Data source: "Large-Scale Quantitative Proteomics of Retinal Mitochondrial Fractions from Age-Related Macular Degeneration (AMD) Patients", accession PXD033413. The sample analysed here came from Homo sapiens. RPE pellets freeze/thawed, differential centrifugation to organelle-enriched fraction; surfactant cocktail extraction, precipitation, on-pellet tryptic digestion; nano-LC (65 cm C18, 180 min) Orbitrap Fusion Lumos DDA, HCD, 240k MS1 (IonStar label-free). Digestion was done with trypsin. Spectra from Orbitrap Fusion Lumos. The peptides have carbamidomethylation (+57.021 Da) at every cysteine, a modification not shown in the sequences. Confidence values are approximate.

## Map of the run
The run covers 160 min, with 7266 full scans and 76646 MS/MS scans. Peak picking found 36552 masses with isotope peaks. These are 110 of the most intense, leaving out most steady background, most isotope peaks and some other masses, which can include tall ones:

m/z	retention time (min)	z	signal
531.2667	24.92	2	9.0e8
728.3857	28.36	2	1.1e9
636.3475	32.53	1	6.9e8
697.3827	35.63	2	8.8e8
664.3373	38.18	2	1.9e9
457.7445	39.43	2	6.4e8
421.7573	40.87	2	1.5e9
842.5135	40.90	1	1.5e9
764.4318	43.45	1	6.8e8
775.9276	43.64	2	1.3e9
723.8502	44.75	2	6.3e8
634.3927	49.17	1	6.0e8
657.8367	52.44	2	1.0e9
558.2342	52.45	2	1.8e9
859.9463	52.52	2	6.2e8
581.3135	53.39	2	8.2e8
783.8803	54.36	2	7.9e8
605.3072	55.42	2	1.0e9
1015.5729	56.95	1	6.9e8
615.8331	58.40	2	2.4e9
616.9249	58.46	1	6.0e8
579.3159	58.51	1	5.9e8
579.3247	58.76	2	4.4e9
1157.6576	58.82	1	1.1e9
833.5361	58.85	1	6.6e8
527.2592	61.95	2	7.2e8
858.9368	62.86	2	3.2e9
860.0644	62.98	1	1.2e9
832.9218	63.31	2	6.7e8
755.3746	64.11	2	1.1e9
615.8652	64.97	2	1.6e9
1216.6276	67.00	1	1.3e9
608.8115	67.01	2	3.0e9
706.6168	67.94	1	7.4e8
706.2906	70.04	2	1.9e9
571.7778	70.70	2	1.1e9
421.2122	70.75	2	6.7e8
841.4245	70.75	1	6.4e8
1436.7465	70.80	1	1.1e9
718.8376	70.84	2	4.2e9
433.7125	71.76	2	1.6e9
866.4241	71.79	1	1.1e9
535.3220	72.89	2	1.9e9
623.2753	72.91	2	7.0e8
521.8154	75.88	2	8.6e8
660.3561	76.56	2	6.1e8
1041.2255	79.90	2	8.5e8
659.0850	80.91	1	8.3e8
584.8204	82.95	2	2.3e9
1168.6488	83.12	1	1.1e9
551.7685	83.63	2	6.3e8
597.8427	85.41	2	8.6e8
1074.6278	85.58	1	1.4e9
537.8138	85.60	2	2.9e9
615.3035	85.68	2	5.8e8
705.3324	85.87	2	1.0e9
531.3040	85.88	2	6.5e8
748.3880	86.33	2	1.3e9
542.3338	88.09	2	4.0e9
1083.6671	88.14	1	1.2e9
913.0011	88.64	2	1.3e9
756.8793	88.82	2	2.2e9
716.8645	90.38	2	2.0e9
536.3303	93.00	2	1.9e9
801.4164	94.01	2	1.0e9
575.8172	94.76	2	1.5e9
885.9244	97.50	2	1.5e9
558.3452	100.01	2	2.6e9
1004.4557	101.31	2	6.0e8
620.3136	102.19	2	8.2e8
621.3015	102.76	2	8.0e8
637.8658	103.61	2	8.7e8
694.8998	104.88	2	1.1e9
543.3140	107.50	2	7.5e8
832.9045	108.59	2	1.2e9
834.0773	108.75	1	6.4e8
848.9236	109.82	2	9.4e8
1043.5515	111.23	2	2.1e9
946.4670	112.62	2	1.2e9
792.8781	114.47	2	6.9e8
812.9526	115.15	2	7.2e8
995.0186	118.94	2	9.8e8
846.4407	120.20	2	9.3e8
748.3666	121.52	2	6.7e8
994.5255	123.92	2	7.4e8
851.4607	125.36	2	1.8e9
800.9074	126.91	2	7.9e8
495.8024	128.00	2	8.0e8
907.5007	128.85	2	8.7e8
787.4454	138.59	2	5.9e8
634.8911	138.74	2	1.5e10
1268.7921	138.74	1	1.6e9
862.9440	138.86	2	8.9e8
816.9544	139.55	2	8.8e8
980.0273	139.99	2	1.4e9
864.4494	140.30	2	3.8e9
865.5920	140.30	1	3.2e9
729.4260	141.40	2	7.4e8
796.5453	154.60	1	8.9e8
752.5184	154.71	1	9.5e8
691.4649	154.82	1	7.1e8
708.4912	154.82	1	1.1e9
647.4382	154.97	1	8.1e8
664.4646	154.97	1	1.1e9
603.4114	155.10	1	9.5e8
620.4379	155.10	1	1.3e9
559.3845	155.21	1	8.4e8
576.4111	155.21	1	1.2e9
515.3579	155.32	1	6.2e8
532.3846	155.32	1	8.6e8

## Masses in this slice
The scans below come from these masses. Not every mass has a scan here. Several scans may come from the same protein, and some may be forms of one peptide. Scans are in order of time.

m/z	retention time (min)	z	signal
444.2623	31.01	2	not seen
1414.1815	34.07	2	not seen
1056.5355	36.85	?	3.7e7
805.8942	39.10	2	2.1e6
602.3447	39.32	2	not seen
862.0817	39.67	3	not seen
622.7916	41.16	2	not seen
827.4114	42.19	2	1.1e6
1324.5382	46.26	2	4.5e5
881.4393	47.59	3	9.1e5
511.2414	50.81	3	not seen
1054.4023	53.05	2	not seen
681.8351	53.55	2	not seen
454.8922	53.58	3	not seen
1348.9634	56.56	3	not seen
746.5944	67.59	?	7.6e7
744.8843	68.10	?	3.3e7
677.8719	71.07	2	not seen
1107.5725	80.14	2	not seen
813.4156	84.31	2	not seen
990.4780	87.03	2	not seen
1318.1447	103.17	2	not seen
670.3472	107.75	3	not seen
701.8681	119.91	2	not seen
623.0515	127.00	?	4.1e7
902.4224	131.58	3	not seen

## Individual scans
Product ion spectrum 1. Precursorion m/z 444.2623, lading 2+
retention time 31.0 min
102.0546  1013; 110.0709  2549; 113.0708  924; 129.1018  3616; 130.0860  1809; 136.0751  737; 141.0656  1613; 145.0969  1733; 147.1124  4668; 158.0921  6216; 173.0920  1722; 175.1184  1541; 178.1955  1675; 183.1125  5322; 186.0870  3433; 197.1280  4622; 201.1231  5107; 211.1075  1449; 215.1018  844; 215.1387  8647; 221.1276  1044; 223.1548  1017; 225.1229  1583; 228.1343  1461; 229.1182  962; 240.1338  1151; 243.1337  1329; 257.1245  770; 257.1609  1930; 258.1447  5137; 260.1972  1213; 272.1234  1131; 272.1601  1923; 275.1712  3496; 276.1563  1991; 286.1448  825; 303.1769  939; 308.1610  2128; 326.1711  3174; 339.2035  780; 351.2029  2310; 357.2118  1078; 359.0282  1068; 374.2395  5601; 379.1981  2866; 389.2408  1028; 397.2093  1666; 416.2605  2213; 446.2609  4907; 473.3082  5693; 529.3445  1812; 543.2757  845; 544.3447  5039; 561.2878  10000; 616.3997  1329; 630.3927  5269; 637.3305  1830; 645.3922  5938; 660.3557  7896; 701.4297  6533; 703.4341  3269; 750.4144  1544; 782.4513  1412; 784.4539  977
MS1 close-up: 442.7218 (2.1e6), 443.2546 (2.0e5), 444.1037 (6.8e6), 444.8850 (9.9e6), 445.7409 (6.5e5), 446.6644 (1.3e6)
Proposed sequence: ELTAVVQK [strong]
Identified fragments:
102.0546  1013 (a1); 110.0709  2549 (?); 113.0708  924 (?); 129.1018  3616 (y1-H2O); 130.0860  1809 (y1-NH3); 136.0751  737 (?); 141.0656  1613 (?); 145.0969  1733 (?); 147.1124  4668 (y1); 158.0921  6216 (?); 173.0920  1722 (?); 175.1184  1541 (?); 178.1955  1675 (?); 183.1125  5322 (?); 186.0870  3433 (?); 197.1280  4622 (?); 201.1231  5107 (?); 211.1075  1449 (?); 215.1018  844 (?); 215.1387  8647 (a2); 221.1276  1044 (?); 223.1548  1017 (?); 225.1229  1583 (b2-H2O); 228.1343  1461 (?); 229.1182  962 (?); 240.1338  1151 (?); 243.1337  1329 (b2); 257.1245  770 (?); 257.1609  1930 (y2-H2O); 258.1447  5137 (y2-NH3); 260.1972  1213 (?); 272.1234  1131 (?); 272.1601  1923 (int(TAV)); 275.1712  3496 (y2); 276.1563  1991 (?); 286.1448  825 (?); 303.1769  939 (?); 308.1610  2128 (?); 326.1711  3174 (b3-H2O); 339.2035  780 (?); 351.2029  2310 (?); 357.2118  1078 (y3-NH3); 359.0282  1068 (?); 374.2395  5601 (y3); 379.1981  2866 (?); 389.2408  1028 (?); 397.2093  1666 (b4-H2O); 416.2605  2213 (?); 446.2609  4907 (?); 473.3082  5693 (y4); 529.3445  1812 (?); 543.2757  845 (?); 544.3447  5039 (y5); 561.2878  10000 (?); 616.3997  1329 (?); 630.3927  5269 (?); 637.3305  1830 (?); 645.3922  5938 (y6); 660.3557  7896 (?); 701.4297  6533 (?); 703.4341  3269 (?); 750.4144  1544 (?); 782.4513  1412 (?); 784.4539  977 (?)

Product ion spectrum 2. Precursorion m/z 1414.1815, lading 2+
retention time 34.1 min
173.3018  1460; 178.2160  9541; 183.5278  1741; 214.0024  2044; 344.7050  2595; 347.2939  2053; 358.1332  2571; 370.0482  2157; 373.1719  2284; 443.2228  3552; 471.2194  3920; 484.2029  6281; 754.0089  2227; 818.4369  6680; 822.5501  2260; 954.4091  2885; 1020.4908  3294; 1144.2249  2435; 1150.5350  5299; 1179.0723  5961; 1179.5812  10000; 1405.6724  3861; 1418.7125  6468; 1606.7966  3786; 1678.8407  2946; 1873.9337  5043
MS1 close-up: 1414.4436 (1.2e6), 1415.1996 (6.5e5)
Proposed sequence: AGDNIPEEQPVASTPTTVSDGENKKDK [strong]
From: Thioredoxin-related transmembrane protein 2 (TMX2, Q9Y320)
Identified fragments:
173.3018  1460 (?); 178.2160  9541 (?); 183.5278  1741 (?); 214.0024  2044 (?); 344.7050  2595 (?); 347.2939  2053 (?); 358.1332  2571 (b4); 370.0482  2157 (?); 373.1719  2284 (?); 443.2228  3552 (a5); 471.2194  3920 (b5); 484.2029  6281 (int(PEEQ)); 754.0089  2227 (?); 818.4369  6680 (y7); 822.5501  2260 (?); 954.4091  2885 (b9); 1020.4908  3294 (y9); 1144.2249  2435 (?); 1150.5350  5299 (b11); 1179.0723  5961 (y22(2+)); 1179.5812  10000 (y22(2+) M+1); 1405.6724  3861 (prec-NH3(2+)); 1418.7125  6468 (y13); 1606.7966  3786 (y15); 1678.8407  2946 (?); 1873.9337  5043 (y18)

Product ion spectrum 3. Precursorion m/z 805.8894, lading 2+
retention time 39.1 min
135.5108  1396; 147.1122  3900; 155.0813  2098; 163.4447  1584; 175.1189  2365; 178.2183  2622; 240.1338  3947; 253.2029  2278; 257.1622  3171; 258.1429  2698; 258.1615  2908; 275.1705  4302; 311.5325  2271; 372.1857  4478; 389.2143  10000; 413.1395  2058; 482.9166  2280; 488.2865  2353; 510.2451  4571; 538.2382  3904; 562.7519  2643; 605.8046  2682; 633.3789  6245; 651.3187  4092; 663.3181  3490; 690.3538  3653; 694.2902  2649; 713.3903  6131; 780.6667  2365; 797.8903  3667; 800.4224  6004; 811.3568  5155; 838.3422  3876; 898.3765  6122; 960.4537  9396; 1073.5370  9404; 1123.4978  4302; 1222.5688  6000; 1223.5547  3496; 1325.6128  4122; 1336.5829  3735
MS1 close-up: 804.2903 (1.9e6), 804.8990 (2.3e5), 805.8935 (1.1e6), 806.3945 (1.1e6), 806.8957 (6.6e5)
Proposed sequence: WVDHLCSPQVNQK [very strong]
From: WD repeat-containing protein 11 (WDR11, Q9BZH6)
Identified fragments:
135.5108  1396 (?); 147.1122  3900 (y1); 155.0813  2098 (?); 163.4447  1584 (?); 175.1189  2365 (?); 178.2183  2622 (?); 240.1338  3947 (?); 253.2029  2278 (?); 257.1622  3171 (y2-H2O); 258.1429  2698 (y2-NH3); 258.1615  2908 (a2); 275.1705  4302 (y2); 311.5325  2271 (?); 372.1857  4478 (y3-NH3); 389.2143  10000 (y3); 413.1395  2058 (?); 482.9166  2280 (?); 488.2865  2353 (y4); 510.2451  4571 (a4); 538.2382  3904 (b4); 562.7519  2643 (?); 605.8046  2682 (y10(2+)); 633.3789  6245 (?); 651.3187  4092 (b5); 663.3181  3490 (y11(2+)); 690.3538  3653 (?); 694.2902  2649 (?); 713.3903  6131 (y6); 780.6667  2365 (?); 797.8903  3667 (?); 800.4224  6004 (y7); 811.3568  5155 (b6); 838.3422  3876 (?); 898.3765  6122 (b7); 960.4537  9396 (y8); 1073.5370  9404 (y9); 1123.4978  4302 (b9); 1222.5688  6000 (b10); 1223.5547  3496 (?); 1325.6128  4122 (y11); 1336.5829  3735 (?)

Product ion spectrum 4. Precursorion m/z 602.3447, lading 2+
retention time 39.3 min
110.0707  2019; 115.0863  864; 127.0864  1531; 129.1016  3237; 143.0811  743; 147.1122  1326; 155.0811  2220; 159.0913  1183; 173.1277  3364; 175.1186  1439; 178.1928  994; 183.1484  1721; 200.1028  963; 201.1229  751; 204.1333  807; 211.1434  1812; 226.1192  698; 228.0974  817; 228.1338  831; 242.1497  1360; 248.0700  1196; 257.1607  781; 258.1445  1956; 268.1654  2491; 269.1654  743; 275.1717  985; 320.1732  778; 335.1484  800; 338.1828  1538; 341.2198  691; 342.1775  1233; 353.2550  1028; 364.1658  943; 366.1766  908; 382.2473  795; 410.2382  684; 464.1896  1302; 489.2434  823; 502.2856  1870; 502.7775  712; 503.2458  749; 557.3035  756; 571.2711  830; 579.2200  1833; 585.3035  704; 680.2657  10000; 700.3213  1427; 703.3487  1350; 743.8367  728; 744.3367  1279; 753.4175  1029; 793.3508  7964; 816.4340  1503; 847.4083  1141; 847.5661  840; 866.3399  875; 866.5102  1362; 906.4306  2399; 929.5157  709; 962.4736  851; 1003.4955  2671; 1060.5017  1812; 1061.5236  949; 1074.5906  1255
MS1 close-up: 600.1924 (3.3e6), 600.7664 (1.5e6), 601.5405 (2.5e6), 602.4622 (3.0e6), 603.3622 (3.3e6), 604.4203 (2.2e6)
Proposed sequence: SLHLDHIIQK [very strong]
From: Rapamycin-insensitive companion of mTOR (RICTOR, Q6R327)
Identified fragments:
110.0707  2019 (imm. H); 115.0863  864 (?); 127.0864  1531 (?); 129.1016  3237 (y1-H2O); 143.0811  743 (?); 147.1122  1326 (y1); 155.0811  2220 (?); 159.0913  1183 (?); 173.1277  3364 (a2); 175.1186  1439 (?); 178.1928  994 (?); 183.1484  1721 (?); 200.1028  963 (?); 201.1229  751 (b2); 204.1333  807 (?); 211.1434  1812 (?); 226.1192  698 (?); 228.0974  817 (?); 228.1338  831 (?); 242.1497  1360 (?); 248.0700  1196 (?); 257.1607  781 (y2-H2O); 258.1445  1956 (y2-NH3); 268.1654  2491 (?); 269.1654  743 (?); 275.1717  985 (y2); 320.1732  778 (b3-H2O); 335.1484  800 (?); 338.1828  1538 (b3); 341.2198  691 (?); 342.1775  1233 (?); 353.2550  1028 (?); 364.1658  943 (?); 366.1766  908 (int(HLD)); 382.2473  795 (?); 410.2382  684 (?); 464.1896  1302 (?); 489.2434  823 (?); 502.2856  1870 (y8(2+)); 502.7775  712 (?); 503.2458  749 (?); 557.3035  756 (?); 571.2711  830 (?); 579.2200  1833 (?); 585.3035  704 (?); 680.2657  10000 (?); 700.3213  1427 (?); 703.3487  1350 (b6); 743.8367  728 (?); 744.3367  1279 (?); 753.4175  1029 (y6); 793.3508  7964 (?); 816.4340  1503 (b7); 847.4083  1141 (?); 847.5661  840 (?); 866.3399  875 (?); 866.5102  1362 (y7); 906.4306  2399 (?); 929.5157  709 (b8); 962.4736  851 (?); 1003.4955  2671 (?); 1060.5017  1812 (?); 1061.5236  949 (?); 1074.5906  1255 (?)

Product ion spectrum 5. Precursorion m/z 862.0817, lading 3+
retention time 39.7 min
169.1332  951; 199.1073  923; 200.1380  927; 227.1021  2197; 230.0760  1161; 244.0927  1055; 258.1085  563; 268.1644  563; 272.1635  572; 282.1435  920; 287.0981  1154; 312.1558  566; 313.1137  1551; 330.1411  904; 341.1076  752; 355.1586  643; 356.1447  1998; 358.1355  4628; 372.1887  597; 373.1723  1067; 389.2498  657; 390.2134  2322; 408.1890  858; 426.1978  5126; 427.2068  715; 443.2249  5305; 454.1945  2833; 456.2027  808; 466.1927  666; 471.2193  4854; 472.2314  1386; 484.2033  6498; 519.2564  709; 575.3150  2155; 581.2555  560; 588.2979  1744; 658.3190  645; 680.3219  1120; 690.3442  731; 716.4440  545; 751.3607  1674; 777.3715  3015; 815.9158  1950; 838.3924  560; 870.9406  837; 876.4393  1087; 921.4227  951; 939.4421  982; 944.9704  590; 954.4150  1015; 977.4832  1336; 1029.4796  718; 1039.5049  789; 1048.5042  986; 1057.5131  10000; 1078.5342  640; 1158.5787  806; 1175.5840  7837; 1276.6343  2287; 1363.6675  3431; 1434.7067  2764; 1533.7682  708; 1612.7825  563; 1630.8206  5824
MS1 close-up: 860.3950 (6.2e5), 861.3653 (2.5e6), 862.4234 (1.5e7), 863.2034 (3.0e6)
Compared with scan 2, this peptide measures about 243.13 Da lighter. The peaks in common include that scan's b4, b5 and b9. Moved by the same mass: scan 2's y7 to 575.3150 (y5 here), y9 to 777.3715 (y7 here), y13 to 1175.5840 (y11 here), y15 to 1363.6675 (y13 here), y18 to 1630.8206 (y16 here).
Proposed sequence: AGDNIPEEQPVASTPTTVSDGENKK [very strong]
From: Thioredoxin-related transmembrane protein 2 (TMX2, Q9Y320)
Identified fragments:
169.1332  951 (?); 199.1073  923 (int(TP)); 200.1380  927 (?); 227.1021  2197 (int(PE)); 230.0760  1161 (int(DN)); 244.0927  1055 (b3); 258.1085  563 (int(EQ)); 268.1644  563 (int(PVA)); 272.1635  572 (?); 282.1435  920 (?); 287.0981  1154 (int(GDN)); 312.1558  566 (?); 313.1137  1551 (?); 330.1411  904 (a4); 341.1076  752 (b4-NH3); 355.1586  643 (int(EQP)); 356.1447  1998 (int(PEE)); 358.1355  4628 (b4); 372.1887  597 (int(ENK)); 373.1723  1067 (?); 389.2498  657 (y3); 390.2134  2322 (?); 408.1890  858 (?); 426.1978  5126 (?); 427.2068  715 (?); 443.2249  5305 (a5); 454.1945  2833 (b5-NH3); 456.2027  808 (?); 466.1927  666 (?); 471.2193  4854 (b5); 472.2314  1386 (?); 484.2033  6498 (int(PEEQ)); 519.2564  709 (?); 575.3150  2155 (y5); 581.2555  560 (int(PEEQP)); 588.2979  1744 (y11(2+)); 658.3190  645 (?); 680.3219  1120 (int(PEEQPV)); 690.3442  731 (y6); 716.4440  545 (?); 751.3607  1674 (?); 777.3715  3015 (y7); 815.9158  1950 (y16(2+)); 838.3924  560 (?); 870.9406  837 (y17-H2O(2+)); 876.4393  1087 (y8); 921.4227  951 (?); 939.4421  982 (?); 944.9704  590 (?); 954.4150  1015 (b9); 977.4832  1336 (y9); 1029.4796  718 (?); 1039.5049  789 (?); 1048.5042  986 (y20-H2O(2+)); 1057.5131  10000 (y20(2+)); 1078.5342  640 (y10); 1158.5787  806 (?); 1175.5840  7837 (y11); 1276.6343  2287 (y12); 1363.6675  3431 (y13); 1434.7067  2764 (y14); 1533.7682  708 (y15); 1612.7825  563 (?); 1630.8206  5824 (y16)

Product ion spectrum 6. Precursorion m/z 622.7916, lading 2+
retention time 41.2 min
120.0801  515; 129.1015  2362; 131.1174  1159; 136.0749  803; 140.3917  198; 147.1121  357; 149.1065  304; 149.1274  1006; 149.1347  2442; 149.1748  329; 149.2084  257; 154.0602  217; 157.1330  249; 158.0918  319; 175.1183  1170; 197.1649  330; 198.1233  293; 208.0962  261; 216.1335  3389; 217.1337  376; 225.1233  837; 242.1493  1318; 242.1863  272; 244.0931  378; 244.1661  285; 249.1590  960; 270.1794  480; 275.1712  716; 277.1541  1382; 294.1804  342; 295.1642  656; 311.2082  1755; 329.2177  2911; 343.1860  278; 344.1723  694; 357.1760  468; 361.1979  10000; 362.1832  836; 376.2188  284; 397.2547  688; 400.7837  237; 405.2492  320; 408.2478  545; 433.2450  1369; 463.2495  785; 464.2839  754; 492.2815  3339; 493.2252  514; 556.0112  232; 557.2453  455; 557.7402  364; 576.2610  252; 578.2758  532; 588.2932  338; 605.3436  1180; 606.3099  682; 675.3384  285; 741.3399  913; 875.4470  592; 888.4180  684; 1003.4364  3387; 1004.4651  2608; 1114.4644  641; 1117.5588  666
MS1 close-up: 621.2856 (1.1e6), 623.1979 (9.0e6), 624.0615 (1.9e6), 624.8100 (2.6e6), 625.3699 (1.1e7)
Proposed sequence: LQDFYDSTAGK [very strong]
From: 5'-deoxynucleotidase HDDC2 (HDDC2, Q7Z4H3)
Identified fragments:
120.0801  515 (imm. F); 129.1015  2362 (y1-H2O); 131.1174  1159 (?); 136.0749  803 (imm. Y); 140.3917  198 (?); 147.1121  357 (y1); 149.1065  304 (?); 149.1274  1006 (?); 149.1347  2442 (?); 149.1748  329 (?); 149.2084  257 (?); 154.0602  217 (?); 157.1330  249 (?); 158.0918  319 (?); 175.1183  1170 (?); 197.1649  330 (?); 198.1233  293 (?); 208.0962  261 (?); 216.1335  3389 (?); 217.1337  376 (?); 225.1233  837 (b2-NH3); 242.1493  1318 (b2); 242.1863  272 (?); 244.0931  378 (?); 244.1661  285 (?); 249.1590  960 (?); 270.1794  480 (?); 275.1712  716 (y3); 277.1541  1382 (?); 294.1804  342 (?); 295.1642  656 (?); 311.2082  1755 (?); 329.2177  2911 (?); 343.1860  278 (?); 344.1723  694 (?); 357.1760  468 (b3); 361.1979  10000 (?); 362.1832  836 (?); 376.2188  284 (y4); 397.2547  688 (?); 400.7837  237 (?); 405.2492  320 (?); 408.2478  545 (?); 433.2450  1369 (?); 463.2495  785 (y5); 464.2839  754 (?); 492.2815  3339 (?); 493.2252  514 (?); 556.0112  232 (?); 557.2453  455 (y10-H2O(2+)); 557.7402  364 (y10-NH3(2+)); 576.2610  252 (?); 578.2758  532 (y6); 588.2932  338 (?); 605.3436  1180 (?); 606.3099  682 (?); 675.3384  285 (?); 741.3399  913 (y7); 875.4470  592 (?); 888.4180  684 (?); 1003.4364  3387 (y9); 1004.4651  2608 (?); 1114.4644  641 (y10-NH3); 1117.5588  666 (?)

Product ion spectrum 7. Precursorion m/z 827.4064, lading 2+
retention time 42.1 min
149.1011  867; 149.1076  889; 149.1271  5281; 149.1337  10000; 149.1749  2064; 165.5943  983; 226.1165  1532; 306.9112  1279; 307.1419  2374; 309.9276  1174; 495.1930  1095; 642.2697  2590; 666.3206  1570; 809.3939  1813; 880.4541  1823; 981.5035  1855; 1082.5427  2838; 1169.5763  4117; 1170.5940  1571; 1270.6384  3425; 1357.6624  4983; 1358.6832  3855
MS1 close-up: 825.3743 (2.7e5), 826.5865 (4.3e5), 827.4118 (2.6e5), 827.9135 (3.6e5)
Proposed sequence: APQSTSTTTLASTMTR [strong]
From: Low-density lipoprotein receptor-related protein 8 (LRP8, Q14114)
Identified fragments:
149.1011  867 (?); 149.1076  889 (?); 149.1271  5281 (?); 149.1337  10000 (?); 149.1749  2064 (?); 165.5943  983 (?); 226.1165  1532 (?); 306.9112  1279 (?); 307.1419  2374 (?); 309.9276  1174 (?); 495.1930  1095 (?); 642.2697  2590 (?); 666.3206  1570 (y6); 809.3939  1813 (?); 880.4541  1823 (y8); 981.5035  1855 (y9); 1082.5427  2838 (y10); 1169.5763  4117 (y11); 1170.5940  1571 (?); 1270.6384  3425 (y12); 1357.6624  4983 (y13); 1358.6832  3855 (?)

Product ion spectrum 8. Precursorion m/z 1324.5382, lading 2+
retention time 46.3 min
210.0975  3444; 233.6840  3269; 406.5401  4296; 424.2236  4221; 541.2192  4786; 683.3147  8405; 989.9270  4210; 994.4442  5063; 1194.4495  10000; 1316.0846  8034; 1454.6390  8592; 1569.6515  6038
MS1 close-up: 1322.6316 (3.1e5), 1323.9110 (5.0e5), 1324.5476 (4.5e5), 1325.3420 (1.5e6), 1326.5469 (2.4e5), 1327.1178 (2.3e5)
Proposed sequence: TCGDIDECKDPDACSQICVNYK [weak]
From: Low-density lipoprotein receptor-related protein 8 (LRP8, Q14114), if the peptide is right
Identified fragments:
210.0975  3444 (?); 233.6840  3269 (?); 406.5401  4296 (?); 424.2236  4221 (y3); 541.2192  4786 (?); 683.3147  8405 (y5); 989.9270  4210 (?); 994.4442  5063 (?); 1194.4495  10000 (b10); 1316.0846  8034 (?); 1454.6390  8592 (y12); 1569.6515  6038 (y13)

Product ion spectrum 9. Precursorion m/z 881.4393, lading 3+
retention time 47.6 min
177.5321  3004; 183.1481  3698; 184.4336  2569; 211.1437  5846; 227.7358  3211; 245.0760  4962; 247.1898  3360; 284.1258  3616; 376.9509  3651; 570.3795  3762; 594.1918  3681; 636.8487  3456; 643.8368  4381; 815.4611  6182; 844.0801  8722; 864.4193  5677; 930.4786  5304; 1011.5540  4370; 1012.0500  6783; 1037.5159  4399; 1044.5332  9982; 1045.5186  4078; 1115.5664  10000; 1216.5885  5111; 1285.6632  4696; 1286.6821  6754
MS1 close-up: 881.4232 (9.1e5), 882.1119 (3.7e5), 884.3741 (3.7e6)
Proposed sequence: IPTLVDKETNTDEAANDNMAVRPK [strong]
From: Protein WWC2 (WWC2, Q6AWC2)
Identified fragments:
177.5321  3004 (?); 183.1481  3698 (a2); 184.4336  2569 (?); 211.1437  5846 (b2); 227.7358  3211 (?); 245.0760  4962 (?); 247.1898  3360 (?); 284.1258  3616 (?); 376.9509  3651 (?); 570.3795  3762 (y5); 594.1918  3681 (?); 636.8487  3456 (?); 643.8368  4381 (?); 815.4611  6182 (y7); 844.0801  8722 (?); 864.4193  5677 (?); 930.4786  5304 (y8); 1011.5540  4370 (?); 1012.0500  6783 (?); 1037.5159  4399 (?); 1044.5332  9982 (y9); 1045.5186  4078 (?); 1115.5664  10000 (y10); 1216.5885  5111 (y22(2+)); 1285.6632  4696 (?); 1286.6821  6754 (?)

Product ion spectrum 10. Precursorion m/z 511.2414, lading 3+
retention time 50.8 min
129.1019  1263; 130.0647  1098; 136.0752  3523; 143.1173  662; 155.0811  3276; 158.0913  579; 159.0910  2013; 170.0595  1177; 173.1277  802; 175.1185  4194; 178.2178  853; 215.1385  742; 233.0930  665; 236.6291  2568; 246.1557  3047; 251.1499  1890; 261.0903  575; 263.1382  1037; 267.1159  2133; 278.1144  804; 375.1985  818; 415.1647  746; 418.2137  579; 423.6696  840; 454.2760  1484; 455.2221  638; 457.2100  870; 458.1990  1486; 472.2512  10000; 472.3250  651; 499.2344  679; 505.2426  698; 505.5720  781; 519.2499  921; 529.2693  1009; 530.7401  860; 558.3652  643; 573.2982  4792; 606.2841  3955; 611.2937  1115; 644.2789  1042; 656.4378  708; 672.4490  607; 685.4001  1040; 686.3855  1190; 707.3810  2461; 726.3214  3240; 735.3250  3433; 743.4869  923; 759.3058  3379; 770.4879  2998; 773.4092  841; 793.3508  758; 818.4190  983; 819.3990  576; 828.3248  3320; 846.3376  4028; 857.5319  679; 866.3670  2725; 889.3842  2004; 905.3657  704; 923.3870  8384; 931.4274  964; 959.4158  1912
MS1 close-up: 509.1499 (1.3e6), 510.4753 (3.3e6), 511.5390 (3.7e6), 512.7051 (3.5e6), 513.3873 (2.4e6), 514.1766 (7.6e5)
Proposed sequence: DRGEWDSLTPEAR [very strong]
From: Ubiquitin conjugation factor E4 A (UBE4A, Q14139)
Identified fragments:
129.1019  1263 (?); 130.0647  1098 (?); 136.0752  3523 (?); 143.1173  662 (?); 155.0811  3276 (?); 158.0913  579 (y1-NH3); 159.0910  2013 (imm. W); 170.0595  1177 (?); 173.1277  802 (?); 175.1185  4194 (y1); 178.2178  853 (?); 215.1385  742 (int(LT)); 233.0930  665 (?); 236.6291  2568 (y4(2+)); 246.1557  3047 (y2); 251.1499  1890 (?); 261.0903  575 (?); 263.1382  1037 (?); 267.1159  2133 (?); 278.1144  804 (?); 375.1985  818 (y3); 415.1647  746 (?); 418.2137  579 (?); 423.6696  840 (b7(2+)); 454.2760  1484 (?); 455.2221  638 (y4-NH3); 457.2100  870 (?); 458.1990  1486 (b4); 472.2512  10000 (y4); 472.3250  651 (?); 499.2344  679 (?); 505.2426  698 (prec-H2O(3+)); 505.5720  781 (prec-NH3(3+)); 519.2499  921 (?); 529.2693  1009 (?); 530.7401  860 (b9(2+)); 558.3652  643 (?); 573.2982  4792 (y5); 606.2841  3955 (?); 611.2937  1115 (?); 644.2789  1042 (b5); 656.4378  708 (?); 672.4490  607 (?); 685.4001  1040 (?); 686.3855  1190 (y6); 707.3810  2461 (?); 726.3214  3240 (?); 735.3250  3433 (?); 743.4869  923 (?); 759.3058  3379 (b6); 770.4879  2998 (?); 773.4092  841 (y7); 793.3508  758 (?); 818.4190  983 (?); 819.3990  576 (?); 828.3248  3320 (b7-H2O); 846.3376  4028 (b7); 857.5319  679 (?); 866.3670  2725 (?); 889.3842  2004 (?); 905.3657  704 (?); 923.3870  8384 (?); 931.4274  964 (a8); 959.4158  1912 (b8)

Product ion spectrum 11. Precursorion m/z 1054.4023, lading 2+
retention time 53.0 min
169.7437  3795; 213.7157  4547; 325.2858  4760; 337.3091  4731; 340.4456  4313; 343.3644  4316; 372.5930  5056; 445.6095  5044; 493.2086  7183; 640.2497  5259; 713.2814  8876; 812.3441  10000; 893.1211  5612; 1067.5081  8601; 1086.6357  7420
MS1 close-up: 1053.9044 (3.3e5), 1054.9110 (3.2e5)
Proposed sequence: MCDGCCQEAAIVGYCDAK [weak]
From: Profilin-2 (PFN2, P35080), if the peptide is right
Identified fragments:
169.7437  3795 (?); 213.7157  4547 (?); 325.2858  4760 (?); 337.3091  4731 (?); 340.4456  4313 (?); 343.3644  4316 (?); 372.5930  5056 (?); 445.6095  5044 (?); 493.2086  7183 (y4); 640.2497  5259 (?); 713.2814  8876 (y6); 812.3441  10000 (?); 893.1211  5612 (?); 1067.5081  8601 (y10); 1086.6357  7420 (?)

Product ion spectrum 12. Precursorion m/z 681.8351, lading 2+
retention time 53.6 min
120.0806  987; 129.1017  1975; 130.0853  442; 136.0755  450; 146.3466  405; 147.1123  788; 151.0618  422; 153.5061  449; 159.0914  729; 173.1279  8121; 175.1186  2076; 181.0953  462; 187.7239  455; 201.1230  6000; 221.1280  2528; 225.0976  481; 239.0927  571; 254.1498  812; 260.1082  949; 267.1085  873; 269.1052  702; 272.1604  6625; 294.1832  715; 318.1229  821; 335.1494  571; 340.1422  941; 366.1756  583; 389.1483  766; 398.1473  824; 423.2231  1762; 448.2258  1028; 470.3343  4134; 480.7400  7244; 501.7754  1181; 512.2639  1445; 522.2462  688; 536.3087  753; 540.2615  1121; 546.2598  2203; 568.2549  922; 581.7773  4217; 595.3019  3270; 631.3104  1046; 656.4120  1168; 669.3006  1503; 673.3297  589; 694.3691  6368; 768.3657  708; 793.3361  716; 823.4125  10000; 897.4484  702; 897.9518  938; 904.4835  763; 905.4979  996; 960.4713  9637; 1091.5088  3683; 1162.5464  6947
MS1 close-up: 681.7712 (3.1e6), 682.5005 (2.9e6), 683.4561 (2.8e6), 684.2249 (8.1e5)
Proposed sequence: TVAMHEVFLCR [very strong]
From: Sorting nexin-6 (SNX6, Q9UNH7)
Identified fragments:
120.0806  987 (imm. F); 129.1017  1975 (?); 130.0853  442 (?); 136.0755  450 (?); 146.3466  405 (?); 147.1123  788 (?); 151.0618  422 (?); 153.5061  449 (?); 159.0914  729 (?); 173.1279  8121 (a2); 175.1186  2076 (y1); 181.0953  462 (?); 187.7239  455 (?); 201.1230  6000 (b2); 221.1280  2528 (?); 225.0976  481 (?); 239.0927  571 (?); 254.1498  812 (b3-H2O); 260.1082  949 (?); 267.1085  873 (int(HE)); 269.1052  702 (int(MH)); 272.1604  6625 (b3); 294.1832  715 (?); 318.1229  821 (y2-NH3); 335.1494  571 (y2); 340.1422  941 (int(AMH)); 366.1756  583 (int(HEV)); 389.1483  766 (?); 398.1473  824 (int(MHE)); 423.2231  1762 (?); 448.2258  1028 (?); 470.3343  4134 (?); 480.7400  7244 (y7(2+)); 501.7754  1181 (?); 512.2639  1445 (a5); 522.2462  688 (b5-H2O); 536.3087  753 (?); 540.2615  1121 (b5); 546.2598  2203 (y8(2+)); 568.2549  922 (?); 581.7773  4217 (y9(2+)); 595.3019  3270 (y4); 631.3104  1046 (y10(2+)); 656.4120  1168 (?); 669.3006  1503 (b6); 673.3297  589 (?); 694.3691  6368 (y5); 768.3657  708 (b7); 793.3361  716 (?); 823.4125  10000 (y6); 897.4484  702 (?); 897.9518  938 (?); 904.4835  763 (?); 905.4979  996 (?); 960.4713  9637 (y7); 1091.5088  3683 (y8); 1162.5464  6947 (y9)

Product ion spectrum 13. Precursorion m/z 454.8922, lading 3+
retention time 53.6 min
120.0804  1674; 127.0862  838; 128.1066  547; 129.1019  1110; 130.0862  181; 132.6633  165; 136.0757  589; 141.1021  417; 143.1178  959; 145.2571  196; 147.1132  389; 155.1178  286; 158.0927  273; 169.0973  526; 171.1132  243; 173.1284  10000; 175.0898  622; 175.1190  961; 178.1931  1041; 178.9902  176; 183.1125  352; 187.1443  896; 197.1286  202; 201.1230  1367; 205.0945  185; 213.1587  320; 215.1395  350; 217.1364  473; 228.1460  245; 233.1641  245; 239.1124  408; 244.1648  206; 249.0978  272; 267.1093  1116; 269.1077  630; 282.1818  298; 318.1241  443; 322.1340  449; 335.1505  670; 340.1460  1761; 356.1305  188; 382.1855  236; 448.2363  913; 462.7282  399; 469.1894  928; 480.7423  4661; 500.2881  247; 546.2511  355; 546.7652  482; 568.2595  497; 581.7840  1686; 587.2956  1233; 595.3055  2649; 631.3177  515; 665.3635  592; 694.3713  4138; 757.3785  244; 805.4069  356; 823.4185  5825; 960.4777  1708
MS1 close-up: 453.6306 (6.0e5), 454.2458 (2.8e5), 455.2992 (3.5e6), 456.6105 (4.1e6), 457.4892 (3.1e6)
The same neutral mass as scan 12, in a different charge state and at about the same time. Shared peaks include that scan's y2, y4, y5, y6, y7, y7(2+), y9(2+) and y10(2+).
Proposed sequence: TVAMHEVFLCR [very strong]
From: Sorting nexin-6 (SNX6, Q9UNH7)
Identified fragments:
120.0804  1674 (imm. F); 127.0862  838 (?); 128.1066  547 (?); 129.1019  1110 (?); 130.0862  181 (?); 132.6633  165 (?); 136.0757  589 (?); 141.1021  417 (?); 143.1178  959 (int(VA-CO)); 145.2571  196 (?); 147.1132  389 (?); 155.1178  286 (?); 158.0927  273 (y1-NH3); 169.0973  526 (?); 171.1132  243 (int(VA)); 173.1284  10000 (a2); 175.0898  622 (?); 175.1190  961 (y1); 178.1931  1041 (?); 178.9902  176 (?); 183.1125  352 (b2-H2O); 187.1443  896 (?); 197.1286  202 (?); 201.1230  1367 (b2); 205.0945  185 (?); 213.1587  320 (?); 215.1395  350 (?); 217.1364  473 (?); 228.1460  245 (?); 233.1641  245 (?); 239.1124  408 (?); 244.1648  206 (a3); 249.0978  272 (int(HE-H2O)); 267.1093  1116 (int(HE)); 269.1077  630 (int(MH)); 282.1818  298 (?); 318.1241  443 (y2-NH3); 322.1340  449 (?); 335.1505  670 (y2); 340.1460  1761 (int(AMH)); 356.1305  188 (?); 382.1855  236 (?); 448.2363  913 (y3); 462.7282  399 (?); 469.1894  928 (int(AMHE)); 480.7423  4661 (y7(2+)); 500.2881  247 (?); 546.2511  355 (?); 546.7652  482 (?); 568.2595  497 (?); 581.7840  1686 (y9(2+)); 587.2956  1233 (?); 595.3055  2649 (y4); 631.3177  515 (y10(2+)); 665.3635  592 (?); 694.3713  4138 (y5); 757.3785  244 (?); 805.4069  356 (y6-H2O); 823.4185  5825 (y6); 960.4777  1708 (y7)

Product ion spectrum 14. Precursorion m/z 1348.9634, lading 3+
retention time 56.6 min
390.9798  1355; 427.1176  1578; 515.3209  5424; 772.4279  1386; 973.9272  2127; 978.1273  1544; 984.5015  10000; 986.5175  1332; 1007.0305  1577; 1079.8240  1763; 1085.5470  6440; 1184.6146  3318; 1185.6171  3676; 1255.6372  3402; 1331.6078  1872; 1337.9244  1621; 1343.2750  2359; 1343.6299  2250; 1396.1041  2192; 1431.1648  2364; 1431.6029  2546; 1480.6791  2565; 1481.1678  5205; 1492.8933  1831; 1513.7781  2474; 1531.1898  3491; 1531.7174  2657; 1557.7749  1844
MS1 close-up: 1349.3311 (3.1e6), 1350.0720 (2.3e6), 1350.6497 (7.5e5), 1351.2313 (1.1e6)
Proposed sequence: KHEEVSQFKEEGDASEDSPLSSASSQAVTPDEQPTLGK [weak]
From: Ermin (ERMN, Q8TAM6), if the peptide is right
Identified fragments:
390.9798  1355 (?); 427.1176  1578 (?); 515.3209  5424 (y5); 772.4279  1386 (y7); 973.9272  2127 (?); 978.1273  1544 (?); 984.5015  10000 (y9); 986.5175  1332 (?); 1007.0305  1577 (y20(2+)); 1079.8240  1763 (?); 1085.5470  6440 (y10); 1184.6146  3318 (y11); 1185.6171  3676 (y11 M+1); 1255.6372  3402 (y12); 1331.6078  1872 (b25(2+)); 1337.9244  1621 (?); 1343.2750  2359 (prec-NH3(3+)); 1343.6299  2250 (?); 1396.1041  2192 (?); 1431.1648  2364 (b27(2+)); 1431.6029  2546 (?); 1480.6791  2565 (b28(2+)); 1481.1678  5205 (?); 1492.8933  1831 (?); 1513.7781  2474 (?); 1531.1898  3491 (b29(2+)); 1531.7174  2657 (?); 1557.7749  1844 (y15)

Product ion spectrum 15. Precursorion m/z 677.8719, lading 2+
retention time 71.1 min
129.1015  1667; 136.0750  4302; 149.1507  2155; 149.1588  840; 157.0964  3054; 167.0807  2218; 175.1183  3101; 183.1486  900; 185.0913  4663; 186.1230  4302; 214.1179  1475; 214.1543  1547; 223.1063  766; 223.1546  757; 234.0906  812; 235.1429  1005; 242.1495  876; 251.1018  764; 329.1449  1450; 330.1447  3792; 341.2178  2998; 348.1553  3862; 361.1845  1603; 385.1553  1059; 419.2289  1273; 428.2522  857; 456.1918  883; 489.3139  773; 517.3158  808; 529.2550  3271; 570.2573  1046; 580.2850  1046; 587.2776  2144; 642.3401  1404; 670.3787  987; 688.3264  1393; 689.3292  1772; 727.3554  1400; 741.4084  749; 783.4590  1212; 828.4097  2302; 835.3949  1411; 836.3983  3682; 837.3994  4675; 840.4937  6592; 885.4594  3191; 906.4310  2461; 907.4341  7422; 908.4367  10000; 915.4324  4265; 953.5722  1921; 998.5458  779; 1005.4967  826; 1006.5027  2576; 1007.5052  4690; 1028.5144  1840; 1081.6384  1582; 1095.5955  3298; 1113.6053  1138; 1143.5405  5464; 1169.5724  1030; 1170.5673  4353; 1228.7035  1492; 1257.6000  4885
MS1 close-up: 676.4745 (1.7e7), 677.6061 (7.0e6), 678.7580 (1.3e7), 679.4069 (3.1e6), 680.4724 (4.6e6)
Proposed sequence: QICAVILESPPK [strong]
From: Poly(rC)-binding protein 4 (PCBP4, P57723)
Identified fragments:
129.1015  1667 (y1-H2O); 136.0750  4302 (?); 149.1507  2155 (?); 149.1588  840 (?); 157.0964  3054 (?); 167.0807  2218 (?); 175.1183  3101 (?); 183.1486  900 (?); 185.0913  4663 (?); 186.1230  4302 (?); 214.1179  1475 (?); 214.1543  1547 (a2); 223.1063  766 (?); 223.1546  757 (?); 234.0906  812 (?); 235.1429  1005 (?); 242.1495  876 (b2); 251.1018  764 (?); 329.1449  1450 (?); 330.1447  3792 (?); 341.2178  2998 (y3); 348.1553  3862 (?); 361.1845  1603 (?); 385.1553  1059 (b3-NH3); 419.2289  1273 (?); 428.2522  857 (y4); 456.1918  883 (b4-NH3); 489.3139  773 (?); 517.3158  808 (?); 529.2550  3271 (?); 570.2573  1046 (?); 580.2850  1046 (?); 587.2776  2144 (?); 642.3401  1404 (?); 670.3787  987 (y6); 688.3264  1393 (?); 689.3292  1772 (?); 727.3554  1400 (?); 741.4084  749 (?); 783.4590  1212 (y7); 828.4097  2302 (?); 835.3949  1411 (?); 836.3983  3682 (?); 837.3994  4675 (?); 840.4937  6592 (?); 885.4594  3191 (?); 906.4310  2461 (?); 907.4341  7422 (?); 908.4367  10000 (?); 915.4324  4265 (?); 953.5722  1921 (y9); 998.5458  779 (?); 1005.4967  826 (?); 1006.5027  2576 (?); 1007.5052  4690 (?); 1028.5144  1840 (?); 1081.6384  1582 (?); 1095.5955  3298 (y10-H2O); 1113.6053  1138 (y10); 1143.5405  5464 (?); 1169.5724  1030 (?); 1170.5673  4353 (?); 1228.7035  1492 (?); 1257.6000  4885 (?)
Looks chimeric with: NVDLSTFYQNR, charge 2, m/z 678.83; its peaks: y1 175.1183, b2 214.1179, b3 329.1449, y4 580.2850, y5 727.3554, y7 915.4324, y8 1028.5144, y9 1143.5405

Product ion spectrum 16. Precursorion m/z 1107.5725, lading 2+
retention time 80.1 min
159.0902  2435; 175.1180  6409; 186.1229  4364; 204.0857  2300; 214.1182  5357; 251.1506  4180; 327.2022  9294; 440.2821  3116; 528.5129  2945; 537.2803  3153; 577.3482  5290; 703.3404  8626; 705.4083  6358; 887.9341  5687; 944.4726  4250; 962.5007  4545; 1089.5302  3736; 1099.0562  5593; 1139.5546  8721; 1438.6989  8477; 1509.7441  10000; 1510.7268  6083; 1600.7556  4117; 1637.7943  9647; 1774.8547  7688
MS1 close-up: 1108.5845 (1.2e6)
Proposed sequence: NVLLHQAGEIWHISASPADR [very strong]
From: EARP and GARP complex-interacting protein 1 (EIPR1, Q53HC9)
Identified fragments:
159.0902  2435 (imm. W); 175.1180  6409 (y1); 186.1229  4364 (a2); 204.0857  2300 (?); 214.1182  5357 (b2); 251.1506  4180 (int(LH)); 327.2022  9294 (b3); 440.2821  3116 (b4); 528.5129  2945 (?); 537.2803  3153 (?); 577.3482  5290 (b5); 703.3404  8626 (y7); 705.4083  6358 (b6); 887.9341  5687 (y16(2+)); 944.4726  4250 (y17(2+)); 962.5007  4545 (b9); 1089.5302  3736 (?); 1099.0562  5593 (prec-NH3(2+)); 1139.5546  8721 (y10); 1438.6989  8477 (y13); 1509.7441  10000 (y14); 1510.7268  6083 (?); 1600.7556  4117 (?); 1637.7943  9647 (y15); 1774.8547  7688 (y16)

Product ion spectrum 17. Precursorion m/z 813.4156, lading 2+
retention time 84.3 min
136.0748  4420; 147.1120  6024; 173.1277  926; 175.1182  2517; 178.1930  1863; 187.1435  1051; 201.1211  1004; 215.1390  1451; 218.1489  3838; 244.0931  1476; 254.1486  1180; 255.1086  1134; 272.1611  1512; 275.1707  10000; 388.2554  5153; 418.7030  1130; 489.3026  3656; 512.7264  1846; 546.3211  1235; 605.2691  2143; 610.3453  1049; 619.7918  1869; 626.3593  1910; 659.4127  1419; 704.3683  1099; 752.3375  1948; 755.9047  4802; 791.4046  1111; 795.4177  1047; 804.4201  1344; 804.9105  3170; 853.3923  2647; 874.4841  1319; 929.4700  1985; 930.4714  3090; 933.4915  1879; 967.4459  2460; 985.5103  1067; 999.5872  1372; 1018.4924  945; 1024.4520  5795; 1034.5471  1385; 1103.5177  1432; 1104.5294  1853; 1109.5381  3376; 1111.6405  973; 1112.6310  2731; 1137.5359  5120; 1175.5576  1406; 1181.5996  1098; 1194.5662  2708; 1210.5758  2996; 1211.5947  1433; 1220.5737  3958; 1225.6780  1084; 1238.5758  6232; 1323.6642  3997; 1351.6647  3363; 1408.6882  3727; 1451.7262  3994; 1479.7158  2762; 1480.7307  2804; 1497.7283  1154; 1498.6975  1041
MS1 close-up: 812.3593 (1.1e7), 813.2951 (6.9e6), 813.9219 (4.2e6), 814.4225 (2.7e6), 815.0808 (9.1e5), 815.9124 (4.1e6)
Proposed sequence: DREGFFTNGLTLGAK [very strong]
From: Profilin-2 (PFN2, P35080)
Identified fragments:
136.0748  4420 (?); 147.1120  6024 (y1); 173.1277  926 (?); 175.1182  2517 (?); 178.1930  1863 (?); 187.1435  1051 (int(LT-CO)); 201.1211  1004 (y2-NH3); 215.1390  1451 (int(LT)); 218.1489  3838 (y2); 244.0931  1476 (?); 254.1486  1180 (int(GLT-H2O)); 255.1086  1134 (b2-NH3); 272.1611  1512 (int(GLT)); 275.1707  10000 (y3); 388.2554  5153 (y4); 418.7030  1130 (?); 489.3026  3656 (y5); 512.7264  1846 (b9(2+)); 546.3211  1235 (?); 605.2691  2143 (b5); 610.3453  1049 (?); 619.7918  1869 (b11(2+)); 626.3593  1910 (?); 659.4127  1419 (y7); 704.3683  1099 (?); 752.3375  1948 (b6); 755.9047  4802 (y14(2+)); 791.4046  1111 (?); 795.4177  1047 (?); 804.4201  1344 (prec-H2O(2+)); 804.9105  3170 (prec-NH3(2+)); 853.3923  2647 (b7); 874.4841  1319 (y9); 929.4700  1985 (?); 930.4714  3090 (?); 933.4915  1879 (?); 967.4459  2460 (b8); 985.5103  1067 (?); 999.5872  1372 (?); 1018.4924  945 (?); 1024.4520  5795 (b9); 1034.5471  1385 (?); 1103.5177  1432 (?); 1104.5294  1853 (?); 1109.5381  3376 (a10); 1111.6405  973 (?); 1112.6310  2731 (?); 1137.5359  5120 (b10); 1175.5576  1406 (?); 1181.5996  1098 (?); 1194.5662  2708 (?); 1210.5758  2996 (?); 1211.5947  1433 (?); 1220.5737  3958 (b11-H2O); 1225.6780  1084 (y12); 1238.5758  6232 (b11); 1323.6642  3997 (a12); 1351.6647  3363 (b12); 1408.6882  3727 (b13); 1451.7262  3994 (a14); 1479.7158  2762 (b14); 1480.7307  2804 (b14 M+1); 1497.7283  1154 (?); 1498.6975  1041 (?)

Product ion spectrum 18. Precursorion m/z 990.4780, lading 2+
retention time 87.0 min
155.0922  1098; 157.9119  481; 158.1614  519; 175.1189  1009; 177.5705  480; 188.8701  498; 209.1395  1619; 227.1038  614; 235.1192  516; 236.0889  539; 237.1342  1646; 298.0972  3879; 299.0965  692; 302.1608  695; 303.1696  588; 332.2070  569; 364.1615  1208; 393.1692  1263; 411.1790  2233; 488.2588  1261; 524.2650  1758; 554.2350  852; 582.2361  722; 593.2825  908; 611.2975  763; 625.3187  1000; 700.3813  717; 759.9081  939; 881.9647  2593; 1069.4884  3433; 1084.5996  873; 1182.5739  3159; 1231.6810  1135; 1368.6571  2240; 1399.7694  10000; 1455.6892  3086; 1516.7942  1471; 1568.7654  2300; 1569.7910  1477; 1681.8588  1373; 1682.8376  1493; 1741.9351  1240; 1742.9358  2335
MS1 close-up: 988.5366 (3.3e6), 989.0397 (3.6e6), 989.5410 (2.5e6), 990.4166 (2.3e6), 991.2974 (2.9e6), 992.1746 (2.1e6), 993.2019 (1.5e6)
Proposed sequence: HCILSWLGNCLHANAGR via the M+1 peak [very strong]
From: Ubiquitin conjugation factor E4 A (UBE4A, Q14139)
Identified fragments:
155.0922  1098 (?); 157.9119  481 (?); 158.1614  519 (?); 175.1189  1009 (y1); 177.5705  480 (?); 188.8701  498 (?); 209.1395  1619 (?); 227.1038  614 (?); 235.1192  516 (?); 236.0889  539 (?); 237.1342  1646 (?); 298.0972  3879 (b2); 299.0965  692 (?); 302.1608  695 (?); 303.1696  588 (?); 332.2070  569 (?); 364.1615  1208 (?); 393.1692  1263 (b3-H2O); 411.1790  2233 (b3); 488.2588  1261 (y5); 524.2650  1758 (b4); 554.2350  852 (?); 582.2361  722 (?); 593.2825  908 (b5-H2O); 611.2975  763 (b5); 625.3187  1000 (y6); 700.3813  717 (?); 759.9081  939 (?); 881.9647  2593 (?); 1069.4884  3433 (y10); 1084.5996  873 (?); 1182.5739  3159 (y11); 1231.6810  1135 (?); 1368.6571  2240 (y12); 1399.7694  10000 (?); 1455.6892  3086 (y13); 1516.7942  1471 (?); 1568.7654  2300 (y14); 1569.7910  1477 (?); 1681.8588  1373 (y15); 1682.8376  1493 (?); 1741.9351  1240 (?); 1742.9358  2335 (?)

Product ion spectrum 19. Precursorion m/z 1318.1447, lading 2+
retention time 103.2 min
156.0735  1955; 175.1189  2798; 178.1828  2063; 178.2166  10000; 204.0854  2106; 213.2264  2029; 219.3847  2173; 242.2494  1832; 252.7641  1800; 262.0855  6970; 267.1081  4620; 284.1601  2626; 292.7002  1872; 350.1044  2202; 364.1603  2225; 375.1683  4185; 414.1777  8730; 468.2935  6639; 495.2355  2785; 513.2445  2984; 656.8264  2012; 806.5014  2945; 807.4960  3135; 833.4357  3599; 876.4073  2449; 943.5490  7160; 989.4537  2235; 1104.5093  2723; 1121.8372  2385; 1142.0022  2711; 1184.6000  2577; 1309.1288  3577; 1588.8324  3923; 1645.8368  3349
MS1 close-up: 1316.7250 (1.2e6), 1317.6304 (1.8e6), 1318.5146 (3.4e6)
Proposed sequence: EHFVFTDIDGQVYHLTVEGNSVK via the M+1 peak [weak]
From: WD repeat-containing protein 11 (WDR11, Q9BZH6), if the peptide is right
Identified fragments:
156.0735  1955 (?); 175.1189  2798 (?); 178.1828  2063 (?); 178.2166  10000 (?); 204.0854  2106 (?); 213.2264  2029 (?); 219.3847  2173 (?); 242.2494  1832 (?); 252.7641  1800 (?); 262.0855  6970 (?); 267.1081  4620 (b2); 284.1601  2626 (?); 292.7002  1872 (?); 350.1044  2202 (?); 364.1603  2225 (?); 375.1683  4185 (?); 414.1777  8730 (b3); 468.2935  6639 (?); 495.2355  2785 (b4-H2O); 513.2445  2984 (b4); 656.8264  2012 (?); 806.5014  2945 (?); 807.4960  3135 (?); 833.4357  3599 (y8); 876.4073  2449 (?); 943.5490  7160 (?); 989.4537  2235 (b8); 1104.5093  2723 (b9); 1121.8372  2385 (?); 1142.0022  2711 (?); 1184.6000  2577 (y21(2+)); 1309.1288  3577 (prec-NH3(2+)); 1588.8324  3923 (?); 1645.8368  3349 (y15)

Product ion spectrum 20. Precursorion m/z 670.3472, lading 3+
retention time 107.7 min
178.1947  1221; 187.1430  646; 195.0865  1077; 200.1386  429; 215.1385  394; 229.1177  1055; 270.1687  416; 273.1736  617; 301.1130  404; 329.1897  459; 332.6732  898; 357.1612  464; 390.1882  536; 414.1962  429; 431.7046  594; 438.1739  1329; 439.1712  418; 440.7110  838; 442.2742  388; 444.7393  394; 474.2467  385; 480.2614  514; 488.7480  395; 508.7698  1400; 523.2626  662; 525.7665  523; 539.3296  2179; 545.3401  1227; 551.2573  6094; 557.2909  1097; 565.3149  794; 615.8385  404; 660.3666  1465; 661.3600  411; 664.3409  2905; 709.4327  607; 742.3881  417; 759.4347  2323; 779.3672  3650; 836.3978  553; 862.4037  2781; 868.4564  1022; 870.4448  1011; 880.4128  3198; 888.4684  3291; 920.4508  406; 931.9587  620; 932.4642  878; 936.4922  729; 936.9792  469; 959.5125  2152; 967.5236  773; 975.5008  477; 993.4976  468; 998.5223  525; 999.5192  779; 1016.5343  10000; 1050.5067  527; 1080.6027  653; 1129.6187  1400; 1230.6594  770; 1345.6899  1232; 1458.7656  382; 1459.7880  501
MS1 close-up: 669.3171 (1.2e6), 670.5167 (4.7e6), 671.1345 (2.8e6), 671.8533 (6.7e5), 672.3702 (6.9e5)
Proposed sequence: HGENIIDTLGAEVDRLEK [very strong]
From: Proton-coupled zinc antiporter SLC30A9, mitochondrial (SLC30A9, Q6PML9)
Identified fragments:
178.1947  1221 (?); 187.1430  646 (int(TL-CO)); 195.0865  1077 (b2); 200.1386  429 (?); 215.1385  394 (int(TL)); 229.1177  1055 (int(ID)); 270.1687  416 (?); 273.1736  617 (y4(2+)); 301.1130  404 (int(GEN)); 329.1897  459 (?); 332.6732  898 (b6(2+)); 357.1612  464 (?); 390.1882  536 (b7(2+)); 414.1962  429 (int(GENI)); 431.7046  594 (b8-H2O(2+)); 438.1739  1329 (b4); 439.1712  418 (?); 440.7110  838 (b8(2+)); 442.2742  388 (?); 444.7393  394 (y7(2+)); 474.2467  385 (?); 480.2614  514 (y8(2+)); 488.7480  395 (?); 508.7698  1400 (y9(2+)); 523.2626  662 (a5); 525.7665  523 (b10(2+)); 539.3296  2179 (?); 545.3401  1227 (y4); 551.2573  6094 (b5); 557.2909  1097 (?); 565.3149  794 (y10(2+)); 615.8385  404 (y11(2+)); 660.3666  1465 (y5); 661.3600  411 (?); 664.3409  2905 (b6); 709.4327  607 (?); 742.3881  417 (?); 759.4347  2323 (y6); 779.3672  3650 (b7); 836.3978  553 (?); 862.4037  2781 (b8-H2O); 868.4564  1022 (?); 870.4448  1011 (?); 880.4128  3198 (b8); 888.4684  3291 (y7); 920.4508  406 (?); 931.9587  620 (b17(2+)); 932.4642  878 (b17(2+) M+1); 936.4922  729 (y17(2+)); 936.9792  469 (?); 959.5125  2152 (y8); 967.5236  773 (?); 975.5008  477 (b9-H2O); 993.4976  468 (b9); 998.5223  525 (y9-H2O); 999.5192  779 (y9-NH3); 1016.5343  10000 (y9); 1050.5067  527 (b10); 1080.6027  653 (?); 1129.6187  1400 (y10); 1230.6594  770 (y11); 1345.6899  1232 (y12); 1458.7656  382 (y13); 1459.7880  501 (?)

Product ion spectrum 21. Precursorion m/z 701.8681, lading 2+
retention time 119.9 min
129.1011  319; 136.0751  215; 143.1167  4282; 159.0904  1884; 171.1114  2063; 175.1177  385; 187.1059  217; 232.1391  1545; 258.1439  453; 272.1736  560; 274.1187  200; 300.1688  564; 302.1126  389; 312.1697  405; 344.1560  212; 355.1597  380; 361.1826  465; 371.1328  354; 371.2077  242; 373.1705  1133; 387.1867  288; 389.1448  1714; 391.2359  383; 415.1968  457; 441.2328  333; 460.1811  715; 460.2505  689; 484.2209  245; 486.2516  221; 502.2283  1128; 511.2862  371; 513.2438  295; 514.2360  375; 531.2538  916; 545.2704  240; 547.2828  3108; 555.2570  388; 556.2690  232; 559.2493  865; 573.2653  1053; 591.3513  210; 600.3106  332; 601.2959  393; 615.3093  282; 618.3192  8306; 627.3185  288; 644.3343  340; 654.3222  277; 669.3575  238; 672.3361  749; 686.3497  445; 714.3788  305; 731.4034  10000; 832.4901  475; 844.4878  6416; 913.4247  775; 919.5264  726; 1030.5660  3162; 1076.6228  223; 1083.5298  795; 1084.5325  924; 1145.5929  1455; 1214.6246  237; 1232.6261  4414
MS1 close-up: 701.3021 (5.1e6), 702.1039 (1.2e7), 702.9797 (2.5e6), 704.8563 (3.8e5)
Proposed sequence: AVSDWLIASVEGR [very strong]
From: BOS complex subunit NCLN (NCLN, Q969V3)
Identified fragments:
129.1011  319 (?); 136.0751  215 (?); 143.1167  4282 (a2); 159.0904  1884 (imm. W); 171.1114  2063 (b2); 175.1177  385 (y1); 187.1059  217 (int(VS)); 232.1391  1545 (y2); 258.1439  453 (b3); 272.1736  560 (int(WL-CO)); 274.1187  200 (int(DW-CO)); 300.1688  564 (int(WL)); 302.1126  389 (int(DW)); 312.1697  405 (?); 344.1560  212 (y3-NH3); 355.1597  380 (b4-H2O); 361.1826  465 (y3); 371.1328  354 (int(SDW-H2O)); 371.2077  242 (?); 373.1705  1133 (b4); 387.1867  288 (int(ASVE)); 389.1448  1714 (int(SDW)); 391.2359  383 (?); 415.1968  457 (int(DWL)); 441.2328  333 (?); 460.1811  715 (?); 460.2505  689 (y4); 484.2209  245 (?); 486.2516  221 (?); 502.2283  1128 (int(SDWL)); 511.2862  371 (?); 513.2438  295 (?); 514.2360  375 (?); 531.2538  916 (a5); 545.2704  240 (?); 547.2828  3108 (y5); 555.2570  388 (?); 556.2690  232 (?); 559.2493  865 (b5); 573.2653  1053 (?); 591.3513  210 (?); 600.3106  332 (y6-H2O); 601.2959  393 (y6-NH3); 615.3093  282 (?); 618.3192  8306 (y6); 627.3185  288 (?); 644.3343  340 (a6); 654.3222  277 (b6-H2O); 669.3575  238 (?); 672.3361  749 (b6); 686.3497  445 (?); 714.3788  305 (y7-NH3); 731.4034  10000 (y7); 832.4901  475 (?); 844.4878  6416 (y8); 913.4247  775 (?); 919.5264  726 (?); 1030.5660  3162 (y9); 1076.6228  223 (?); 1083.5298  795 (?); 1084.5325  924 (?); 1145.5929  1455 (y10); 1214.6246  237 (y11-H2O); 1232.6261  4414 (y11)
Looks chimeric with: KGEPVSAEDLGVSGALTVLMK, charge 3, m/z 701.04; its peaks: y3 391.2359, b5 511.2862, y5 591.3513, b7 669.3575, y8 832.4901, b9 913.4247, y9 919.5264, b11 1083.5298

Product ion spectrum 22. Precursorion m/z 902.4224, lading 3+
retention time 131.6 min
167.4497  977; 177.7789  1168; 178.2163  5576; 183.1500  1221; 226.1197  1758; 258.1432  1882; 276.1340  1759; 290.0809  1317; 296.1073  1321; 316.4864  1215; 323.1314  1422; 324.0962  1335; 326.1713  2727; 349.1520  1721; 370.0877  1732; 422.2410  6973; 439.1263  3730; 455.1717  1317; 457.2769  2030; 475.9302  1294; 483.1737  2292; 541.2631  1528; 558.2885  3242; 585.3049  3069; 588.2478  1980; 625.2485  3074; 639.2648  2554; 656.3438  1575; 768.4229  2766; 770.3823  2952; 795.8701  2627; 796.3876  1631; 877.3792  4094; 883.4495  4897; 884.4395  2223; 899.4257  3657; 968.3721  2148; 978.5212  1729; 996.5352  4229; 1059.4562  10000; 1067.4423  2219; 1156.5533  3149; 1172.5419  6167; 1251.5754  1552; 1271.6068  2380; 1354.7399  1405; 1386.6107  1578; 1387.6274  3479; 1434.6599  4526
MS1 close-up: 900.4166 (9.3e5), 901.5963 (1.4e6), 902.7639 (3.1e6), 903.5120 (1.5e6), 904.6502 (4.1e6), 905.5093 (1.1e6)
Proposed sequence: DKLSNPLDICYDVLCENAYFQK [very strong]
From: WD repeat-containing protein 11 (WDR11, Q9BZH6)
Identified fragments:
167.4497  977 (?); 177.7789  1168 (?); 178.2163  5576 (?); 183.1500  1221 (?); 226.1197  1758 (b2-H2O); 258.1432  1882 (y2-NH3); 276.1340  1759 (int(FQ)); 290.0809  1317 (int(CE)); 296.1073  1321 (?); 316.4864  1215 (?); 323.1314  1422 (?); 324.0962  1335 (?); 326.1713  2727 (int(PLD)); 349.1520  1721 (int(NAY)); 370.0877  1732 (?); 422.2410  6973 (y3); 439.1263  3730 (int(CYD)); 455.1717  1317 (?); 457.2769  2030 (?); 475.9302  1294 (?); 483.1737  2292 (?); 541.2631  1528 (b5-NH3); 558.2885  3242 (b5); 585.3049  3069 (y4); 588.2478  1980 (?); 625.2485  3074 (?); 639.2648  2554 (?); 656.3438  1575 (y5); 768.4229  2766 (b7); 770.3823  2952 (y6); 795.8701  2627 (?); 796.3876  1631 (?); 877.3792  4094 (?); 883.4495  4897 (b8); 884.4395  2223 (?); 899.4257  3657 (y7); 968.3721  2148 (?); 978.5212  1729 (b9-H2O); 996.5352  4229 (b9); 1059.4562  10000 (y8); 1067.4423  2219 (?); 1156.5533  3149 (b10); 1172.5419  6167 (y9); 1251.5754  1552 (?); 1271.6068  2380 (y10); 1354.7399  1405 (?); 1386.6107  1578 (?); 1387.6274  3479 (?); 1434.6599  4526 (b12)

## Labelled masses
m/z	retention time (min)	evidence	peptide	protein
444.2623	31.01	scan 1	ELTAVVQK	-
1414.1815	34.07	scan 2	AGDNIPEEQPVASTPTTVSDGENKKDK	TMX2
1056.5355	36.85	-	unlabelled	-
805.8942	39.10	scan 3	WVDHLCSPQVNQK	WDR11
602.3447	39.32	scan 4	SLHLDHIIQK	RICTOR
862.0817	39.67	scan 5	AGDNIPEEQPVASTPTTVSDGENKK	TMX2
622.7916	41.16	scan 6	LQDFYDSTAGK	HDDC2
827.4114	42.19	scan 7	APQSTSTTTLASTMTR	LRP8
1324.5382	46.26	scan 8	TCGDIDECKDPDACSQICVNYK (uncertain)	LRP8, if the peptide is right
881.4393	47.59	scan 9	IPTLVDKETNTDEAANDNMAVRPK	WWC2
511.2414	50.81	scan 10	DRGEWDSLTPEAR	UBE4A
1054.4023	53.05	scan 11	MCDGCCQEAAIVGYCDAK (uncertain)	PFN2, if the peptide is right
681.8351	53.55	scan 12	TVAMHEVFLCR	SNX6
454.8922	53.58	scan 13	TVAMHEVFLCR	SNX6
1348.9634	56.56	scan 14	KHEEVSQFKEEGDASEDSPLSSASSQAVTPDEQPTLGK (uncertain)	ERMN, if the peptide is right
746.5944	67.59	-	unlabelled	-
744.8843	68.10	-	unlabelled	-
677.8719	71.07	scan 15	QICAVILESPPK	PCBP4
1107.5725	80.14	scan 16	NVLLHQAGEIWHISASPADR	EIPR1
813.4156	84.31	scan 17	DREGFFTNGLTLGAK	PFN2
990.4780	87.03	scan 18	HCILSWLGNCLHANAGR via the M+1 peak	UBE4A
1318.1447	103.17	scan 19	EHFVFTDIDGQVYHLTVEGNSVK via the M+1 peak (uncertain)	WDR11, if the peptide is right
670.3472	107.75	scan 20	HGENIIDTLGAEVDRLEK	SLC30A9
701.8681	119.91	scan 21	AVSDWLIASVEGR	NCLN
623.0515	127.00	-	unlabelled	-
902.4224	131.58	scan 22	DKLSNPLDICYDVLCENAYFQK	WDR11

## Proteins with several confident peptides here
- Scans 2 and 5: 2 peptides of Thioredoxin-related transmembrane protein 2 (TMX2, Q9Y320). These scans cover residues 270-296 of its 296 residues.
- Scans 3 and 22: 2 peptides of WD repeat-containing protein 11 (WDR11, Q9BZH6). These scans cover residues 957-978 and 1112-1124 of its 1224 residues. Scan 19 may belong here too.
- Scans 10 and 18: 2 peptides of Ubiquitin conjugation factor E4 A (UBE4A, Q14139). These scans cover residues 397-413 and 817-829 of its 1066 residues.